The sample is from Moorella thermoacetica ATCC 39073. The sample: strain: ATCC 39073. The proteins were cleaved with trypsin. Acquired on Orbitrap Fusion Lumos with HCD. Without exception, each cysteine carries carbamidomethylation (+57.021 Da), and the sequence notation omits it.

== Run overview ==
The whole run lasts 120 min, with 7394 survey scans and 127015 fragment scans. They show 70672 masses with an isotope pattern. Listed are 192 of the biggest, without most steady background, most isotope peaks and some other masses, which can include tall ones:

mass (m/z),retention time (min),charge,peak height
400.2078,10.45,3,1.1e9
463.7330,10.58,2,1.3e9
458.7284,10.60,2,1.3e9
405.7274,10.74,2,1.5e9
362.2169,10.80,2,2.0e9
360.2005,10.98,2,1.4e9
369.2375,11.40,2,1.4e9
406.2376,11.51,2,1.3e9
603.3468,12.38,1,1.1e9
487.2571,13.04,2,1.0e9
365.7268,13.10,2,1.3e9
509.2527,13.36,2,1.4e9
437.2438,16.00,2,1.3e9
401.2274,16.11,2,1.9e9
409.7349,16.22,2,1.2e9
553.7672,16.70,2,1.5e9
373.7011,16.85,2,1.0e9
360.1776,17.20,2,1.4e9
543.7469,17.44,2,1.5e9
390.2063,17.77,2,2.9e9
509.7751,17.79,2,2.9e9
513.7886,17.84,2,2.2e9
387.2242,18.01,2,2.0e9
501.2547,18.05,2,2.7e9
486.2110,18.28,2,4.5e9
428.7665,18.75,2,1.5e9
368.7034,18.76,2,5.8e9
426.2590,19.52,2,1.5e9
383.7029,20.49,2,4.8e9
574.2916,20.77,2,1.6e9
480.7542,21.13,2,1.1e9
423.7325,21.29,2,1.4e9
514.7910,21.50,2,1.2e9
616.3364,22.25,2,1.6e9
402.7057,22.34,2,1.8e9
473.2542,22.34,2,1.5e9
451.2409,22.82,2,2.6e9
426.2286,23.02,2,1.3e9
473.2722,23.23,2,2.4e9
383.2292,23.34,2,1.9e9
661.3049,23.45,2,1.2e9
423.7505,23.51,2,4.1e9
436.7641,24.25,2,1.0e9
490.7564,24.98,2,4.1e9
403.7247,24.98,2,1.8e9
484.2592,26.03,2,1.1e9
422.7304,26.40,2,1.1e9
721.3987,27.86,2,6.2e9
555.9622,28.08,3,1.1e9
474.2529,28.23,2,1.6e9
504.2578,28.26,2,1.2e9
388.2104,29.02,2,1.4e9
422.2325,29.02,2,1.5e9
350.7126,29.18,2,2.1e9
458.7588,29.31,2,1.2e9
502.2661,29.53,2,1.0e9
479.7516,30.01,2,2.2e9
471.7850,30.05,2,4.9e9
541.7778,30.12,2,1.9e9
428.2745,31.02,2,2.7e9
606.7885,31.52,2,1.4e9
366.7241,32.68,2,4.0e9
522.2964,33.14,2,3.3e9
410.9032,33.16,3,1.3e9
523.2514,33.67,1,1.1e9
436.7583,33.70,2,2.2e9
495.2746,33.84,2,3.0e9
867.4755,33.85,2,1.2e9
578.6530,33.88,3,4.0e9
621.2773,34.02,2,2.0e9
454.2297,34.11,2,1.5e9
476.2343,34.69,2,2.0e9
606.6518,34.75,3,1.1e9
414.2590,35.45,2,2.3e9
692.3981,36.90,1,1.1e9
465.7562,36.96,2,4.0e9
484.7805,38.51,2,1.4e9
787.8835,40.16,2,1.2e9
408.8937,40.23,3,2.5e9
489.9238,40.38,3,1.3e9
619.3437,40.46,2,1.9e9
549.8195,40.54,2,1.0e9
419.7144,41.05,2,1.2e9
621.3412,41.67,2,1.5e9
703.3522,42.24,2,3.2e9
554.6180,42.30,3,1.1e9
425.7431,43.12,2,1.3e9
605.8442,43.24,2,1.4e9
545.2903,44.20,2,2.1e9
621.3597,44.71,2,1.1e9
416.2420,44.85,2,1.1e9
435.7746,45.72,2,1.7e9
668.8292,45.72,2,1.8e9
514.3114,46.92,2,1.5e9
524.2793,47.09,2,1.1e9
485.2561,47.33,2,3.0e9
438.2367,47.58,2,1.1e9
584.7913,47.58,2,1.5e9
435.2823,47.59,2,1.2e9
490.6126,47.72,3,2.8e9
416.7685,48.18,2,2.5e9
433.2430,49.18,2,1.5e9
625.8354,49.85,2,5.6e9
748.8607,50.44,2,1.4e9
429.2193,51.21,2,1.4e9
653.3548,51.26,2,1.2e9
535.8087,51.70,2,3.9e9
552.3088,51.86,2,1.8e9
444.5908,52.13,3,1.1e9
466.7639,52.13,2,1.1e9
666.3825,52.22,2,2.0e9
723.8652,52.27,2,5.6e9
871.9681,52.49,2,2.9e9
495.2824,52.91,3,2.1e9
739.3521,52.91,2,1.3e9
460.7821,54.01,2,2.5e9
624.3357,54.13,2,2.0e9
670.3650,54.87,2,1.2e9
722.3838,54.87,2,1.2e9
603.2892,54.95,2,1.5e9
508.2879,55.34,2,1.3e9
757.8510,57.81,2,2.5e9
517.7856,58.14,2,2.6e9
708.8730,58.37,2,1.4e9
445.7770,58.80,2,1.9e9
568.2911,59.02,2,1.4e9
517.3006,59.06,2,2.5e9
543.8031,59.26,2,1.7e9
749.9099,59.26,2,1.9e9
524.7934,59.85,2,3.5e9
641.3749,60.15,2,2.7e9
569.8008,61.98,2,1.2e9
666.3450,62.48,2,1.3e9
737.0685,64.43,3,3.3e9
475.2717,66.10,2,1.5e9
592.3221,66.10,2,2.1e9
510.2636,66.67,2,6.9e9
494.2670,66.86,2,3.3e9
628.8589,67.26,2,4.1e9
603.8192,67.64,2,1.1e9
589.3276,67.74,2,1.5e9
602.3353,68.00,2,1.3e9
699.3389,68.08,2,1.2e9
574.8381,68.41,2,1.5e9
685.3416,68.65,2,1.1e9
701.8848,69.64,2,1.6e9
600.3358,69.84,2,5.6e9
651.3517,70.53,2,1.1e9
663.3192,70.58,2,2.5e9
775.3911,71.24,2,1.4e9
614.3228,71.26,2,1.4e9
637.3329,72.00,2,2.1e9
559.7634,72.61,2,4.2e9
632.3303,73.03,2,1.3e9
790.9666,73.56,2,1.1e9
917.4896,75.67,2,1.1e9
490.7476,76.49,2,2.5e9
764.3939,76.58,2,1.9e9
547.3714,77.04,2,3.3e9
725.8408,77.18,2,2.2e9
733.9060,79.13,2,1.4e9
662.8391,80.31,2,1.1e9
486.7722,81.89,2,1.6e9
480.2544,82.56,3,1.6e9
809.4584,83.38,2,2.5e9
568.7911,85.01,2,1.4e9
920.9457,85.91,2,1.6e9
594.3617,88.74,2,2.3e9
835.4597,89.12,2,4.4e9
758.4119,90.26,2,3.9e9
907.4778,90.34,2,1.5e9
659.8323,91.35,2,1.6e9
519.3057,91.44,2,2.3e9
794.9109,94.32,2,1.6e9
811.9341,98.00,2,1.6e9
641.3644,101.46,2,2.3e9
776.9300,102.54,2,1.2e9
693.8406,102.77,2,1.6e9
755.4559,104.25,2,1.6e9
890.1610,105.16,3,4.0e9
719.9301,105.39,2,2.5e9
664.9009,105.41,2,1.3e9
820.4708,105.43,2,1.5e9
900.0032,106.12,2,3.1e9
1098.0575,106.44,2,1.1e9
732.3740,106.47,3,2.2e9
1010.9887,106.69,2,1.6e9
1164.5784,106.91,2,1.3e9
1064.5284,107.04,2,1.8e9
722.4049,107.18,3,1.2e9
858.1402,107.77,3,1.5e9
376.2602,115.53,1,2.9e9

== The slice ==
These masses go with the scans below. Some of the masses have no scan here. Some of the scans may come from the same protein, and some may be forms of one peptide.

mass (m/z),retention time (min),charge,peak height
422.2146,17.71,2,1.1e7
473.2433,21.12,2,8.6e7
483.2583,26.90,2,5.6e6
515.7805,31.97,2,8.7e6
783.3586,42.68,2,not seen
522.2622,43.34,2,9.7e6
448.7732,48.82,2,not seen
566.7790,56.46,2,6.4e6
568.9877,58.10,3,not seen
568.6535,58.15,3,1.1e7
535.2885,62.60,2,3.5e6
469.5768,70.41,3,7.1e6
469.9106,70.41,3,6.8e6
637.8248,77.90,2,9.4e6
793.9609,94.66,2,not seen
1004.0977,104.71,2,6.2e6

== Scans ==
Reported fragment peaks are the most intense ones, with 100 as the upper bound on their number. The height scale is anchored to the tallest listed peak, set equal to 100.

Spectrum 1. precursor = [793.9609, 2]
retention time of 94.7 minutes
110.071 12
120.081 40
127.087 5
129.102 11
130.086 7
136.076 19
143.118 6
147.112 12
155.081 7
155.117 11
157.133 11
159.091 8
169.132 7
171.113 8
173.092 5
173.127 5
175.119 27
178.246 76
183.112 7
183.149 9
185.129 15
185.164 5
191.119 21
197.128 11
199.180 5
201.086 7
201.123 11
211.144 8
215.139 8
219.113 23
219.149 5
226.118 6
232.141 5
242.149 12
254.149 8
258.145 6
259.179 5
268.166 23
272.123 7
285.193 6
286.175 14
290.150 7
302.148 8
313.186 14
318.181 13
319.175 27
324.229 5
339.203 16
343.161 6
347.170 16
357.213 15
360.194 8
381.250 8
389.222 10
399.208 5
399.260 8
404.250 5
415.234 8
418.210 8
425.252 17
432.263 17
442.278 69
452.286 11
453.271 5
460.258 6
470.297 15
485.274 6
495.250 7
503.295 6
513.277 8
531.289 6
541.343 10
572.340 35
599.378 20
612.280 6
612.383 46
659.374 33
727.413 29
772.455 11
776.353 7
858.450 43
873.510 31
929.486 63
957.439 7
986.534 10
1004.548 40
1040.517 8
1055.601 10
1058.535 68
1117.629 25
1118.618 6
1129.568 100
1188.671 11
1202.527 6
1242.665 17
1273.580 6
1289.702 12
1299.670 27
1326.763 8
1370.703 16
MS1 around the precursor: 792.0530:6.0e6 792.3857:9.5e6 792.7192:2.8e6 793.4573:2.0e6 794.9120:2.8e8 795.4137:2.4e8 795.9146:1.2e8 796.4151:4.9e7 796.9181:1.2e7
Peaks accounted for: 147.112 [y1 +K] | 404.250 [y4 +GTV] | 572.340 [y6 +PA] | 659.374 [y7 +S] | 772.455 [y8 +I] | 873.510 [y9 +T] | 1004.548 [y10 +M] | 1117.629 [y11 +L] | 1188.671 [y12 +A] | 1289.702 [y13 +T] | 185.129 [b2 +LA] | 399.260 [b4 +IT] | 470.297 [b5 +A] | 129.102 [y1-H2O] | 130.086 [y1-NH3] | 986.534 [y10-H2O] | 381.250 [b4-H2O] | 452.286 [b5-H2O] | 157.133 [a2]
First choice: LAITALMTISPAGTVK (prob. 0.99)
Probably co-isolated: FAAGLAEAMDAVPGIR (2+), giving 175.119 [y1] | 219.113 [b2] | 290.150 [b3] | 347.170 [b4] | 442.278 [y4] | 460.258 [b5] | 531.289 [b6] | 541.343 [y5] | 612.383 [y6] | 727.413 [y7] | 858.450 [y8] | 929.486 [y9] | 1058.535 [y10] | 1129.568 [y11] | 1299.670 [y13] | 1370.703 [y14]

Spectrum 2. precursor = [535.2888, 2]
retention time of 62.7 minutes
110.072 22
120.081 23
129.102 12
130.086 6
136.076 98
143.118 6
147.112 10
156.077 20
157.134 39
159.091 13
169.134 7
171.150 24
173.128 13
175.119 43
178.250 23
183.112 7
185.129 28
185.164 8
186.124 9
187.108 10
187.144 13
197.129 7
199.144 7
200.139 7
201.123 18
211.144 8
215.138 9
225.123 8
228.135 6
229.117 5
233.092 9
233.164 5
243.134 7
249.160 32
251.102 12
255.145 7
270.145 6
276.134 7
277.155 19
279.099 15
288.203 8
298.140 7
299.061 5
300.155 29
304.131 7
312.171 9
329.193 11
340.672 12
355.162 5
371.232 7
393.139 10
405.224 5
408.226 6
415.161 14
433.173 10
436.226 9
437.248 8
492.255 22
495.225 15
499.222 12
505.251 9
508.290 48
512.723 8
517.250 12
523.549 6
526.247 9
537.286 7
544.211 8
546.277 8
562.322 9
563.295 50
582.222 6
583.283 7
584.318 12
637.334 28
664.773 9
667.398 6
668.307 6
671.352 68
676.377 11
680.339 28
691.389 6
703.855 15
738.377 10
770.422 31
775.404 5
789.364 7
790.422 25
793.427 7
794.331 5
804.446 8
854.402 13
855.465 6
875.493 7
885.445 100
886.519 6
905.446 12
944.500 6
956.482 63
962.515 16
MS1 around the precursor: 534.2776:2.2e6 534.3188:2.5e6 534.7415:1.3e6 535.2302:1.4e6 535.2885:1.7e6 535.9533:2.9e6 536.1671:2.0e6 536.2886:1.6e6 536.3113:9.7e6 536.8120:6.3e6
Peaks accounted for: 175.119 [y1 +R] | 437.248 [y3 +YV] | 584.318 [y4 +F] | 671.352 [y5 +S] | 770.422 [y6 +V] | 885.445 [y7 +D] | 956.482 [y8 +A] | 185.129 [b2 +IA] | 300.155 [b3 +D] | 157.134 [a2] | 120.081 [imm(F)] | 136.076 [imm(Y)]
First choice: IADVSFYVR (prob. 0.99)

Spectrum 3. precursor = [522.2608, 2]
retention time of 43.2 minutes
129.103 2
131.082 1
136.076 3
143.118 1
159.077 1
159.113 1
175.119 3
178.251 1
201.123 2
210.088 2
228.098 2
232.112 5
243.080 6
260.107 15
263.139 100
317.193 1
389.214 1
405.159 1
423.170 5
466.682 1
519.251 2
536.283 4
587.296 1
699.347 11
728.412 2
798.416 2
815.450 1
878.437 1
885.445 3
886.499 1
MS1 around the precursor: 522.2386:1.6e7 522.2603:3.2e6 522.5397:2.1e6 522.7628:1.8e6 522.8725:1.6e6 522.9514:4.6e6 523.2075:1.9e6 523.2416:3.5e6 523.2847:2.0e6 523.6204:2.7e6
Peaks accounted for: 175.119 [y1 +R] | 389.214 [y3 +VD] | 536.283 [y4 +F] | 699.347 [y5 +Y] | 798.416 [y6 +V] | 885.445 [y7 +S] | 159.077 [b2 +GT] | 519.251 [y4-NH3] | 228.098 [b3-H2O] | 131.082 [a2] | 136.076 [imm(Y)]
First choice: GTSVYFVDR (prob. 0.99)

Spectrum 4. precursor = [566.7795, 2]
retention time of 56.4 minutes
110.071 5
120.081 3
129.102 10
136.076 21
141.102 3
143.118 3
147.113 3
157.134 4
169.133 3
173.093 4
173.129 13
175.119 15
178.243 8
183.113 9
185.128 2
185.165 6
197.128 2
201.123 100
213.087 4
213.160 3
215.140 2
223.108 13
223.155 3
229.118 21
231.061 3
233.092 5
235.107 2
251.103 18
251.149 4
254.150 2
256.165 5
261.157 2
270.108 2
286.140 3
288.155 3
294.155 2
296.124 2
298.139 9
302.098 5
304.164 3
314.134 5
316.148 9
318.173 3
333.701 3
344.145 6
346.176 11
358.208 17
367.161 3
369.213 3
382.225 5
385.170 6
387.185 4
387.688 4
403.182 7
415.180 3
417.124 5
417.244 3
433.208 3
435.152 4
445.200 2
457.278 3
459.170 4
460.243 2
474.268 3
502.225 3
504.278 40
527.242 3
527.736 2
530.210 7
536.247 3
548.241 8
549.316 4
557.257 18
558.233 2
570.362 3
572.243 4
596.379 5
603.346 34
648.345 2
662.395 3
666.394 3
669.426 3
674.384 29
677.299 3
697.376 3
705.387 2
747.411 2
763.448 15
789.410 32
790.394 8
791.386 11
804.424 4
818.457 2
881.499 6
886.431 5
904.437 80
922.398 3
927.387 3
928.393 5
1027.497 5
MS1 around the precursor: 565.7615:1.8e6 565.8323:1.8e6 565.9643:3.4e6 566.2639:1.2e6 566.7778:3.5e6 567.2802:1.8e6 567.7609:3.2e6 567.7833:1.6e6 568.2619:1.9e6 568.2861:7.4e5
Peaks accounted for: 175.119 [y1 +R] | 304.164 [y2 +E] | 417.244 [y3 +L] | 504.278 [y4 +S] | 603.346 [y5 +V] | 674.384 [y6 +A] | 789.410 [y7 +D] | 904.437 [y8 +D] | 229.118 [b2 +DL] | 344.145 [b3 +D] | 459.170 [b4 +D] | 530.210 [b5 +A] | 886.431 [y8-H2O] | 201.123 [a2] | 316.148 [a3] | 231.061 [internal DD] | 286.140 [internal DAV] | 302.098 [internal DDA] | 415.180 [internal LDDA]
First choice: DLDDAVSLER (prob. 0.99)

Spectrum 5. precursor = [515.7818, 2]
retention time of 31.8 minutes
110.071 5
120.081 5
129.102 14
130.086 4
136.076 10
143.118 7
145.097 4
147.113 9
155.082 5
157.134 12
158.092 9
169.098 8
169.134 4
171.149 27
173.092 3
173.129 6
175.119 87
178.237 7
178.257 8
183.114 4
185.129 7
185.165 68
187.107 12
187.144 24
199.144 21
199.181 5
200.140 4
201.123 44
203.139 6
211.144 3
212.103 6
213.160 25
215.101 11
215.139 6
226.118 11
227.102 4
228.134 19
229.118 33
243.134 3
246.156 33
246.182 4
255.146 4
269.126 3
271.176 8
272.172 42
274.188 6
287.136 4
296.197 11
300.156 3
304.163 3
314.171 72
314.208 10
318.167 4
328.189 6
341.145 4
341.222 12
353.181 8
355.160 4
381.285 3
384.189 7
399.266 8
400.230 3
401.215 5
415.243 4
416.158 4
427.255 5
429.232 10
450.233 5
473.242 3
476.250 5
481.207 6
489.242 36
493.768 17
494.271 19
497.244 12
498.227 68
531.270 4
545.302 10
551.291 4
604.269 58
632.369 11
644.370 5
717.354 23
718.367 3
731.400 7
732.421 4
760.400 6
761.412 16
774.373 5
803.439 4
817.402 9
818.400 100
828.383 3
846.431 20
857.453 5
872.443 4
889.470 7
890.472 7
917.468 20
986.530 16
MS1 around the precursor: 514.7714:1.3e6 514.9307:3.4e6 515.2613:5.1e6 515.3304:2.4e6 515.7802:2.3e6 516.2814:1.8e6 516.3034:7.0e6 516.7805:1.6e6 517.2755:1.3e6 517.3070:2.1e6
Peaks accounted for: 175.119 [y1 +R] | 246.156 [y2 +A] | 489.242 [y5 +GAD] | 604.269 [y6 +D] | 717.354 [y7 +I] | 818.400 [y8 +T] | 917.468 [y9 +V] | 213.160 [b2 +LV] | 314.208 [b3 +T] | 158.092 [y1-NH3] | 450.233 [y9-H2O(2+)] | 296.197 [b3-H2O] | 185.165 [a2] | 429.232 [internal VTID]
First choice: LVTIDGADAR (prob. 0.99)

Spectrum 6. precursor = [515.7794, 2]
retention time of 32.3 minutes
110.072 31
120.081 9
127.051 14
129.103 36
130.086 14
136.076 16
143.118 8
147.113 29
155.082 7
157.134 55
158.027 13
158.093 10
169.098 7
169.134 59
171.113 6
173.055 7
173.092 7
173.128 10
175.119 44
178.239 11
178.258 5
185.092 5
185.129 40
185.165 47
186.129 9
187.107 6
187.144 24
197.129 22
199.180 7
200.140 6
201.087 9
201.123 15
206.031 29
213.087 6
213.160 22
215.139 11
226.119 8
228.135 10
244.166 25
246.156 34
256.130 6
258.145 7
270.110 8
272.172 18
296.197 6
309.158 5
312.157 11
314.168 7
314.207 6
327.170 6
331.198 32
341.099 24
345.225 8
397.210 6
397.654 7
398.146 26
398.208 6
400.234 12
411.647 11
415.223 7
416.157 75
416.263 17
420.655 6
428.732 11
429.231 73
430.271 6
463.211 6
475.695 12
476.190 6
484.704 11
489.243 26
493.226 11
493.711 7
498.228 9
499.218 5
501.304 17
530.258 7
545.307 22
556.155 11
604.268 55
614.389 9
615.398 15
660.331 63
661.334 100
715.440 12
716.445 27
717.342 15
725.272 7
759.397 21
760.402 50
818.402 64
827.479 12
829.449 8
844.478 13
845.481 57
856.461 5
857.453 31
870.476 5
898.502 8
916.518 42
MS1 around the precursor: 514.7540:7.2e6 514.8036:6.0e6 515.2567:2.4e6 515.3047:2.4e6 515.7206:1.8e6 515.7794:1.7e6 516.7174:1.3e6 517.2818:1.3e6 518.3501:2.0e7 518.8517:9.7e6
The same precursor as scan 5. Recurring here: that scan's b2, b3, y1, y2, y5, y6 and y8.
Peaks accounted for: 175.119 [y1 +R] | 246.156 [y2 +A] | 489.243 [y5 +GAD] | 604.268 [y6 +D] | 818.402 [y8 +TI] | 213.160 [b2 +LV] | 314.207 [b3 +T] | 158.093 [y1-NH3] | 296.197 [b3-H2O] | 185.165 [a2]
First choice: LVTIDGADAR (prob. 0.99)
Probably co-isolated: GDPVDEAGLR (2+), giving 173.055 [b2] | 270.110 [b3] | 345.225 [y3] | 416.263 [y4] | 545.307 [y5] | 660.331 [y6] | 759.397 [y7]

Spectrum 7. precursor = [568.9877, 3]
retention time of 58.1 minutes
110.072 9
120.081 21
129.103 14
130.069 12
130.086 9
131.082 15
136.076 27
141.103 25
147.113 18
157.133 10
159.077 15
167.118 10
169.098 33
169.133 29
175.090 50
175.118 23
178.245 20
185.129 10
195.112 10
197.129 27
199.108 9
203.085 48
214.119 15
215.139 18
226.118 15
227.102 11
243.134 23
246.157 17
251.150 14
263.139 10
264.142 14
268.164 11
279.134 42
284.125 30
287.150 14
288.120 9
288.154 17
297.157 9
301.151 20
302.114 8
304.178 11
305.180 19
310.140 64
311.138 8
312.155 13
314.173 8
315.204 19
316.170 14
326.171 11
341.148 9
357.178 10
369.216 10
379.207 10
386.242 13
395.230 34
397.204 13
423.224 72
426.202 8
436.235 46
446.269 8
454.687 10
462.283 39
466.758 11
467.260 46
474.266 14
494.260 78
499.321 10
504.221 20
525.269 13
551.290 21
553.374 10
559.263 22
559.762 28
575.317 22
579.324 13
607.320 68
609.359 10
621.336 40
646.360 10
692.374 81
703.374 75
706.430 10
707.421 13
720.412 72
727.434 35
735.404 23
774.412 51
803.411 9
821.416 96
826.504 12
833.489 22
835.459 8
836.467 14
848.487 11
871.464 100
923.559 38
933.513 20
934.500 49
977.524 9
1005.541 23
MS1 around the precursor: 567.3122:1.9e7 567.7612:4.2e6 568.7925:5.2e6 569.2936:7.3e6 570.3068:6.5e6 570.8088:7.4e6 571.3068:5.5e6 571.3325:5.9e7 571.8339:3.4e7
Peaks accounted for: 175.118 [y1 +R] | 246.157 [y2 +A] | 575.317 [y5 +SLE] | 703.374 [y7 +GA] | 774.412 [y8 +A] | 871.464 [y9 +P] | 436.235 [y9(2+)] | 251.150 [b2 +LH] | 379.207 [b3 +Q] | 607.320 [b5 +DI] | 833.489 [b7 +II] | 579.324 [a5] | 226.118 [internal PAG] | 297.157 [internal PAGA] | 314.173 [internal LEA] | 357.178 [internal QDI] | 110.072 [imm(H)]
First choice: LHQDIIIPAGASLEAR picked at isotope +1 (prob. 0.99)

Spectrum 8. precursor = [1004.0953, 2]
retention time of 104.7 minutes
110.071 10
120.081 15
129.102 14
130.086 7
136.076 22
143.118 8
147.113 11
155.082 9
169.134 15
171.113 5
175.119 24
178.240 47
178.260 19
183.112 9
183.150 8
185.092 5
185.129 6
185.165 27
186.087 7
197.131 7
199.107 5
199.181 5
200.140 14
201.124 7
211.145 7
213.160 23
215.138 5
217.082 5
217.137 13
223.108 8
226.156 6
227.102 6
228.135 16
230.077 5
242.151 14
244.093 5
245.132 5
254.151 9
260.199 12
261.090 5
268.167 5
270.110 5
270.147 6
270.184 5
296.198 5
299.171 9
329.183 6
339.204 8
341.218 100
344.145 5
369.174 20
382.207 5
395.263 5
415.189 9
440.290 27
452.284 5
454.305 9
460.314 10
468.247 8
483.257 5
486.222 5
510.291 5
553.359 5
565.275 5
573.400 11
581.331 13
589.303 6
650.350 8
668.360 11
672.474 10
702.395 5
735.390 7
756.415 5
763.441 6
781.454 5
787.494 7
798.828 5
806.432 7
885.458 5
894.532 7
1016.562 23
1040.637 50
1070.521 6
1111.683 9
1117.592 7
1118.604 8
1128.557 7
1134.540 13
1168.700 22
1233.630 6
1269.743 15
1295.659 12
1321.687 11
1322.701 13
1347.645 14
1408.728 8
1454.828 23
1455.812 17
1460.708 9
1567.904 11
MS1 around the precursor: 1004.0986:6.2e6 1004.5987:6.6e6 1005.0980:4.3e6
Peaks accounted for: 147.113 [y1 +K] | 260.199 [y2 +I] | 460.314 [y4 +SI] | 573.400 [y5 +L] | 672.474 [y6 +V] | 787.494 [y7 +D] | 1040.637 [y10 +PGV] | 1111.683 [y11 +A] | 1168.700 [y12 +G] | 1269.743 [y13 +T] | 1454.828 [y15 +GQ] | 1567.904 [y16 +L] | 213.160 [b2 +VI] | 341.218 [b3 +Q] | 440.290 [b4 +V] | 129.102 [y1-H2O] | 130.086 [y1-NH3] | 185.165 [a2] | 254.151 [internal PGV] | 270.184 [internal VLG] | 299.171 [internal LGQ] | 454.305 [internal IQVL] | 468.247 [internal PGVDV] | 581.331 [internal PGVDVL]
First choice: VIQVLGQTGAPGVDVLSIIK (prob. 0.99)

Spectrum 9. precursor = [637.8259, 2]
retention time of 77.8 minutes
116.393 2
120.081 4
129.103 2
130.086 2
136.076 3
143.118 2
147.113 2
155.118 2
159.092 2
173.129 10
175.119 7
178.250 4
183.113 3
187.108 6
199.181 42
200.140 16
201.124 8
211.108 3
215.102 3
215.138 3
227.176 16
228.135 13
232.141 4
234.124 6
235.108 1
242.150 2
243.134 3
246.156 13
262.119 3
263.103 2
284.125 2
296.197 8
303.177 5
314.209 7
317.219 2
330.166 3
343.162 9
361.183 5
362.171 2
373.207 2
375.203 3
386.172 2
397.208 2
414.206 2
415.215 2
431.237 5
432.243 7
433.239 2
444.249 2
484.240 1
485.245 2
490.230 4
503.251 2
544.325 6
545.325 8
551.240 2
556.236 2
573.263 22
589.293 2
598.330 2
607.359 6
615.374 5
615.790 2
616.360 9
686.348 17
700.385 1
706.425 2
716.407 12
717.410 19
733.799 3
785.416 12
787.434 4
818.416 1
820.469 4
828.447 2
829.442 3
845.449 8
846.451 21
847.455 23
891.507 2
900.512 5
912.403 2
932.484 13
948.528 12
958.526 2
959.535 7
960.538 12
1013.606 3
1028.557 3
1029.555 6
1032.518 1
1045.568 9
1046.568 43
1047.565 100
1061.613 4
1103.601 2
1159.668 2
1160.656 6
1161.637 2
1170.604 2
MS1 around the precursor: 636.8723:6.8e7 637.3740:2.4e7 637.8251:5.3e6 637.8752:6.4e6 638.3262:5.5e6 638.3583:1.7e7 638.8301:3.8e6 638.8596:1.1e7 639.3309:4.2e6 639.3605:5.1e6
Peaks accounted for: 175.119 [y1 +R] | 246.156 [y2 +A] | 361.183 [y3 +D] | 573.263 [y5 +PD] | 686.348 [y6 +I] | 785.416 [y7 +V] | 932.484 [y8 +F] | 228.135 [b2 +NL] | 343.162 [b3 +D] | 490.230 [b4 +F] | 589.293 [b5 +V] | 556.236 [y5-NH3] | 211.108 [b2-NH3] | 200.140 [a2] | 362.171 [internal DFV] | 120.081 [imm(F)]
First choice: NLDFVIPDDAR (prob. 0.99)
Probably co-isolated: IISLETALQAGR (2+), giving 227.176 [b2] | 232.141 [y2] | 303.177 [y3] | 314.209 [b3] | 431.237 [y4] | 544.325 [y5] | 716.407 [y7] | 845.449 [y8] | 958.526 [y9] | 1045.568 [y10]

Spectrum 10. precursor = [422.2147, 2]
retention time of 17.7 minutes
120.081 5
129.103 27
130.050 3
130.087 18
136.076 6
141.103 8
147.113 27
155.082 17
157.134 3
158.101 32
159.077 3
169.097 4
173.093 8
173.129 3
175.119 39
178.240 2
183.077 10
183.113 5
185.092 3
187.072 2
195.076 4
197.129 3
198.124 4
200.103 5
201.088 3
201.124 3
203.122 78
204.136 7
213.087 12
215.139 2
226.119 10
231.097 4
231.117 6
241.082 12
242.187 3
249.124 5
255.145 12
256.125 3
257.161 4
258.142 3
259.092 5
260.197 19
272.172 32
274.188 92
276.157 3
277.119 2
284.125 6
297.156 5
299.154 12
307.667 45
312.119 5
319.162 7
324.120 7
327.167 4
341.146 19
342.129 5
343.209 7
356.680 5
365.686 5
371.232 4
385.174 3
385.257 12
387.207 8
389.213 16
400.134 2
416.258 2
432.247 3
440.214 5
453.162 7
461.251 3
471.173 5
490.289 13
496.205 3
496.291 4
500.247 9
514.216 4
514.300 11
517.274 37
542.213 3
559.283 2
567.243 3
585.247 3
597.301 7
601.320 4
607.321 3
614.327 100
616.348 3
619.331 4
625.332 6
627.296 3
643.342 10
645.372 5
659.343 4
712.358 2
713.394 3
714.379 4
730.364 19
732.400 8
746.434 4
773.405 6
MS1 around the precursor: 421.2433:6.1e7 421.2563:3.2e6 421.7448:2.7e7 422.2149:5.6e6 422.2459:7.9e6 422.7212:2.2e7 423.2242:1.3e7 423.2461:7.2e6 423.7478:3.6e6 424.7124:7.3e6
Peaks accounted for: 175.119 [y1 +R] | 272.172 [y2 +P] | 385.257 [y3 +I] | 514.300 [y4 +E] | 643.342 [y5 +E] | 714.379 [y6 +A] | 201.088 [b2 +EA] | 255.145 [y2-NH3] | 496.291 [y4-H2O] | 625.332 [y5-H2O] | 183.077 [b2-H2O] | 312.119 [b3-H2O] | 173.093 [a2]
First choice: EAEEIPR (prob. 0.90)
Probably co-isolated: MVPQDVR (2+), giving 231.117 [b2] | 274.188 [y2] | 389.213 [y3] | 517.274 [y4] | 614.327 [y5] | 713.394 [y6]

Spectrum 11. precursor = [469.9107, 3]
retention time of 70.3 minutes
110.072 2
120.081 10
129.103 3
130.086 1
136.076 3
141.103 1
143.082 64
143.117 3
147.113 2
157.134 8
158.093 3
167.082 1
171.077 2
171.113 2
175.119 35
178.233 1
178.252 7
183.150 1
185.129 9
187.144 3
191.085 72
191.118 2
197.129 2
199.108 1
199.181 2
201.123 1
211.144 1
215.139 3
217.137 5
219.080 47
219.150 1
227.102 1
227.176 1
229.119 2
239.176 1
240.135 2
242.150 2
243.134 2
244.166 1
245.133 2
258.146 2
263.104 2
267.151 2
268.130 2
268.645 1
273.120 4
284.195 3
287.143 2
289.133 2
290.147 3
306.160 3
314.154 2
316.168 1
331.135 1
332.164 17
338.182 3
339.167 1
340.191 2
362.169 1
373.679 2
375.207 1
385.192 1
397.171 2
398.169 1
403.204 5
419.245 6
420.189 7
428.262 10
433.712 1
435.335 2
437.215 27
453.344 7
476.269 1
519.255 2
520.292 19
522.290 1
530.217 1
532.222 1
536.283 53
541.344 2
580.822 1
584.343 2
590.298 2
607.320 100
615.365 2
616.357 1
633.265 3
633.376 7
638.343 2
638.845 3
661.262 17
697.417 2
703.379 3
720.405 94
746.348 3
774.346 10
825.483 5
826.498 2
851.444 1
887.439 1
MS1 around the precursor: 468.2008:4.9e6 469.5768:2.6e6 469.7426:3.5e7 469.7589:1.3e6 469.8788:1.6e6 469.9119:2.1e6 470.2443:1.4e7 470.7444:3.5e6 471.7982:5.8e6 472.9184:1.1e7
Peaks accounted for: 175.119 [y1 +R] | 306.160 [y2 +M] | 419.245 [y3 +L] | 520.292 [y4 +T] | 633.376 [y5 +L] | 580.822 [y9(2+)] | 638.343 [y10(2+) +D] | 532.222 [b4] | 661.262 [b5 +E] | 331.135 [b5(2+)] | 774.346 [b6 +I] | 887.439 [b7 +L] | 158.093 [y1-NH3] | 289.133 [y2-NH3] | 615.365 [y5-H2O] | 219.080 [a2] | 633.265 [a5] | 746.348 [a6] | 638.845 [y10(2+)+i]
First choice: MDREEILTLMR picked at isotope +1 (prob. 0.50); else MDREELLTLMR picked at isotope +1 (prob. 0.50)
The sequence fits with Ile and with Leu.

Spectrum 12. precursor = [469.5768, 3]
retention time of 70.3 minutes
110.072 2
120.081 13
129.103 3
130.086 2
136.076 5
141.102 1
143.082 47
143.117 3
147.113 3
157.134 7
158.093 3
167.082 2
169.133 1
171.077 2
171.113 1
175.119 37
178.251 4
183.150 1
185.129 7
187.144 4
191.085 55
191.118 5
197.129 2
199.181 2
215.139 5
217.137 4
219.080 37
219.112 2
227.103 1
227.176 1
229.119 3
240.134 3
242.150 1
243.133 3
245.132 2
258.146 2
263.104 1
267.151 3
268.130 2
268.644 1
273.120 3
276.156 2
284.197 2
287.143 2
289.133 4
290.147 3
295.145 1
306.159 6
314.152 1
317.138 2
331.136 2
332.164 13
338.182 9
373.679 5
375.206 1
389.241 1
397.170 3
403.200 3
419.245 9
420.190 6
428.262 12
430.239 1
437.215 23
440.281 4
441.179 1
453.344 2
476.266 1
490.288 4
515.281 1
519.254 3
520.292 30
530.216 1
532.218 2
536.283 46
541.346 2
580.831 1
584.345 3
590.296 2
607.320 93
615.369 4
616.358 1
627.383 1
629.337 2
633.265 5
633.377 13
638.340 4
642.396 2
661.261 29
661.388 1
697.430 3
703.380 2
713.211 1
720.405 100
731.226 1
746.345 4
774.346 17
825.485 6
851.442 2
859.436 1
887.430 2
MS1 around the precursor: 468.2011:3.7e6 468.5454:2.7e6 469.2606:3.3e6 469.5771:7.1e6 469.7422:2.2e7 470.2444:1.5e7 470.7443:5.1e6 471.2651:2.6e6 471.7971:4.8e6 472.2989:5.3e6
Peaks accounted for: 175.119 [y1 +R] | 306.159 [y2 +M] | 419.245 [y3 +L] | 520.292 [y4 +T] | 633.377 [y5 +L] | 580.831 [y9(2+)] | 638.340 [y10(2+) +D] | 532.218 [b4] | 661.261 [b5 +E] | 331.136 [b5(2+)] | 774.346 [b6 +I] | 887.430 [b7 +L] | 158.093 [y1-NH3] | 289.133 [y2-NH3] | 615.369 [y5-H2O] | 629.337 [y10-H2O(2+)] | 219.080 [a2] | 633.265 [a5] | 859.436 [a7]
First choice: MDREEILTLMR (prob. 0.50); else MDREELLTLMR (prob. 0.50)
The sequence fits with Ile and with Leu.
Probably co-isolated: SMLAVFDR (2+), giving 290.147 [y2] | 332.164 [b3] | 403.200 [b4] | 437.215 [y3] | 536.283 [y4] | 607.320 [y5] | 720.405 [y6] | 851.442 [y7]

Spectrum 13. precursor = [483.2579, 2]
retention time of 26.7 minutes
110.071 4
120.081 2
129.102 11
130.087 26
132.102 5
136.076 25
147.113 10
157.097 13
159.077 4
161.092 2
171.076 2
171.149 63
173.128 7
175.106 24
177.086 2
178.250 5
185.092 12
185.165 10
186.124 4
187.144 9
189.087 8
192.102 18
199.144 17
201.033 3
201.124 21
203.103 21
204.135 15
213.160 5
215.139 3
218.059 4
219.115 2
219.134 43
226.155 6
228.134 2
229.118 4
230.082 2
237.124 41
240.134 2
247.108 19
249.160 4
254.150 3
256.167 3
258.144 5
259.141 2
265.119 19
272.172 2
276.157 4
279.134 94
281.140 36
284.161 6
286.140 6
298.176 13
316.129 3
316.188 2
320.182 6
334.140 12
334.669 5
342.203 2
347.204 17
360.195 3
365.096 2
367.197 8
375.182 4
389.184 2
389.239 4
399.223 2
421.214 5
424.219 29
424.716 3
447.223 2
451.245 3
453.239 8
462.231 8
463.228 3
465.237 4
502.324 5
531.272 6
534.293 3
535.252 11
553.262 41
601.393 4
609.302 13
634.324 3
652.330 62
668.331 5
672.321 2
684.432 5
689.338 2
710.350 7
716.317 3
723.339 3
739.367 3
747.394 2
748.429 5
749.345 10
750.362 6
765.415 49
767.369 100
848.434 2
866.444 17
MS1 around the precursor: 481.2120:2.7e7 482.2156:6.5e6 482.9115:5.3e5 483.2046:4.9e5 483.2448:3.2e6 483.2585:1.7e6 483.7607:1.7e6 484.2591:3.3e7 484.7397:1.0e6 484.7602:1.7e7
Peaks accounted for: 347.204 [y3 +ATR] | 462.231 [y4 +D] | 609.302 [y5 +F] | 710.350 [y6 +T] | 767.369 [y7 +G] | 866.444 [y8 +V] | 199.144 [b2 +VV] | 256.167 [b3 +G] | 259.141 [y2-NH3] | 375.182 [y7-H2O(2+)] | 848.434 [y8-H2O] | 424.716 [y8-H2O(2+)] | 171.149 [a2] | 240.134 [internal VGT-H2O] | 258.144 [internal VGT] | 334.140 [internal FDA] | 120.081 [imm(F)]
First choice: VVGTFDATR (prob. 0.99)

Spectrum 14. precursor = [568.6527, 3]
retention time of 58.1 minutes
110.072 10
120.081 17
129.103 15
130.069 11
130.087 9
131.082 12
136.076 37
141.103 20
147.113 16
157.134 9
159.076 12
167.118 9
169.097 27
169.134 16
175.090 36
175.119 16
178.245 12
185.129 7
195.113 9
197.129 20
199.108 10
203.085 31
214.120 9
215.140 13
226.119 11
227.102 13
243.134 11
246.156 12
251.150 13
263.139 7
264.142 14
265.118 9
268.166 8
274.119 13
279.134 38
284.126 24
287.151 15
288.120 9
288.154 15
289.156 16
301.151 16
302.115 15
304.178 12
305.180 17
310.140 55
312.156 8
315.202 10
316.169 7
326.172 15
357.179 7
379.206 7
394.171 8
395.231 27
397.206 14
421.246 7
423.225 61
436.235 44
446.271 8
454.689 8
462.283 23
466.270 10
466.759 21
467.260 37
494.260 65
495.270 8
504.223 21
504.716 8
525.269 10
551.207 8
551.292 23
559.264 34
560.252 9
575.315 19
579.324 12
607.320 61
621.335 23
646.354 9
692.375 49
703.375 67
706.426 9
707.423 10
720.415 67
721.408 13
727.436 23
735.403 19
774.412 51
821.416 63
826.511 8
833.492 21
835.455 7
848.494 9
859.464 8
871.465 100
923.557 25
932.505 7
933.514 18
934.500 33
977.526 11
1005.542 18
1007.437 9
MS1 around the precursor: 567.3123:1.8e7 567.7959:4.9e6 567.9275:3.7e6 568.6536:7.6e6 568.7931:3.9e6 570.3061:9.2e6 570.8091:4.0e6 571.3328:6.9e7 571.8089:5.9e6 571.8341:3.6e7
Peaks accounted for: 175.119 [y1 +R] | 246.156 [y2 +A] | 575.315 [y5 +SLE] | 646.354 [y6 +A] | 703.375 [y7 +G] | 774.412 [y8 +A] | 871.465 [y9 +P] | 436.235 [y9(2+)] | 251.150 [b2 +LH] | 379.206 [b3 +Q] | 607.320 [b5 +DI] | 833.492 [b7 +II] | 579.324 [a5] | 226.119 [internal PAG] | 357.179 [internal QDI] | 110.072 [imm(H)]
First choice: LHQDIIIPAGASLEAR (prob. 0.99)
Probably co-isolated: VNPVDIIAPAK (2+), giving 147.113 [y1] | 214.120 [b2] | 315.202 [y3] | 525.269 [b5] | 727.436 [y7] | 923.557 [y9]

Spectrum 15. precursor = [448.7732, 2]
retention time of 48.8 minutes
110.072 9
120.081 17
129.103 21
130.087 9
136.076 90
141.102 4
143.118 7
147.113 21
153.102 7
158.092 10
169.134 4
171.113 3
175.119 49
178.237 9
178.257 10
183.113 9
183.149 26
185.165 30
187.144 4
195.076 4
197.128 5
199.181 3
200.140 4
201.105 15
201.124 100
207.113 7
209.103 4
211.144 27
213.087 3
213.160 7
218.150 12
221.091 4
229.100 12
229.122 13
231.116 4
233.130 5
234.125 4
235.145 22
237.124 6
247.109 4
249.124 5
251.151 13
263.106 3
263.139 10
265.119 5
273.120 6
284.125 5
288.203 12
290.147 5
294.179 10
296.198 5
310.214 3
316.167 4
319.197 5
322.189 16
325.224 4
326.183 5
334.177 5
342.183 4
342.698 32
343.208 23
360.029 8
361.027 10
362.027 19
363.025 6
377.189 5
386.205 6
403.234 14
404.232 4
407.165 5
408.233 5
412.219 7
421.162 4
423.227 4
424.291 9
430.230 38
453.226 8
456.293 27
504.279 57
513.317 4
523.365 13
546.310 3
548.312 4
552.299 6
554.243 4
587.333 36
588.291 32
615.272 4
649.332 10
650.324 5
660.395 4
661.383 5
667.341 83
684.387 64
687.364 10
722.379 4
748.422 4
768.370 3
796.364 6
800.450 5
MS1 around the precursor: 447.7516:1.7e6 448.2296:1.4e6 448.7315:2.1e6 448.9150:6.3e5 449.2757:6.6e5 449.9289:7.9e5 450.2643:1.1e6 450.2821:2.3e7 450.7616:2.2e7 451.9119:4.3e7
Peaks accounted for: 175.119 [y1 +R] | 343.208 [y3 +PA] | 456.293 [y4 +L] | 587.333 [y5 +M] | 684.387 [y6 +P] | 342.698 [y6(2+)] | 213.160 [b2 +VI] | 310.214 [b3 +P] | 158.092 [y1-NH3] | 326.183 [y3-NH3] | 185.165 [a2] | 342.183 [internal IPM]
First choice: VIPMLPAR (prob. 0.98)
Probably co-isolated: KPVVVVEAVEFK (3+), giving 147.113 [y1] | 294.179 [y2] | 325.224 [b3] | 423.227 [y3] | 424.291 [b4] | 523.365 [b5]

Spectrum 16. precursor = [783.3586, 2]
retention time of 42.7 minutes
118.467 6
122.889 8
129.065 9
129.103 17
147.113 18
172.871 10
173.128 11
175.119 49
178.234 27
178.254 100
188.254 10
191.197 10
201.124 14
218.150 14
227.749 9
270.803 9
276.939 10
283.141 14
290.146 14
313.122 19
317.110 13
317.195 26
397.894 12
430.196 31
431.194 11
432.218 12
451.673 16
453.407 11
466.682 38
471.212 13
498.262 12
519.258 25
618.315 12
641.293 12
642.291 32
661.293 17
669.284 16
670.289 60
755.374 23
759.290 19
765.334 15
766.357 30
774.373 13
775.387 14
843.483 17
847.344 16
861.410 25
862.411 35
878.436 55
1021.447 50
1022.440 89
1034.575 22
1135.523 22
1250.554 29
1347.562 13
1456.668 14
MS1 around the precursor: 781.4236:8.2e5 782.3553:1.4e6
Peaks accounted for: 175.119 [y1 +R] | 290.146 [y2 +D] | 661.293 [y6] | 774.373 [y7 +L] | 861.410 [y8 +S] | 1021.447 [y9 +C] | 201.124 [b2 +LS] | 430.196 [b4 +ND] | 173.128 [a2] | 862.411 [y8+i]
First choice: LSNDICSLNAGEDR picked at isotope +2 (prob. 0.99)

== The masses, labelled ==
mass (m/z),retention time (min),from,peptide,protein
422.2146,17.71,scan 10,EAEEIPR,rnr
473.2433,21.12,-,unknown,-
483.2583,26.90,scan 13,VVGTFDATR,rnr
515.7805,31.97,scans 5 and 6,LVTIDGADAR,rnr
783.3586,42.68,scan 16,LSNDICSLNAGEDR picked at isotope +2,rnr
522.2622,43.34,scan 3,GTSVYFVDR,rnr
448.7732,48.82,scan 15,VIPMLPAR,rnr
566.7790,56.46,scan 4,DLDDAVSLER,rnr
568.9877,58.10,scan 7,LHQDIIIPAGASLEAR picked at isotope +1,rnr
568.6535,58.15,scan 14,LHQDIIIPAGASLEAR,rnr
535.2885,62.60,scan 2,IADVSFYVR,rnr
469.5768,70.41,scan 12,MDREEILTLMR (I or L uncertain),rnr
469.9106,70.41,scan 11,MDREEILTLMR picked at isotope +1 (I or L uncertain),rnr
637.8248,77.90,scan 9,NLDFVIPDDAR,rnr
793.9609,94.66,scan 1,LAITALMTISPAGTVK,rnr
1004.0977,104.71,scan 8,VIQVLGQTGAPGVDVLSIIK,rnr

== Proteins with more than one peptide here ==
- Scans 1, 2, 3, 4, 5, 6, 7, 8, 9, 10, 11, 12, 13, 14, 15 and 16: 13 peptides of Ribonuclease R (rnr, Q2RLT1). These scans cover residues 1-11, 133-168, 191-210, 225-231, 249-268, 280-288 and 301-347 of its 770 residues.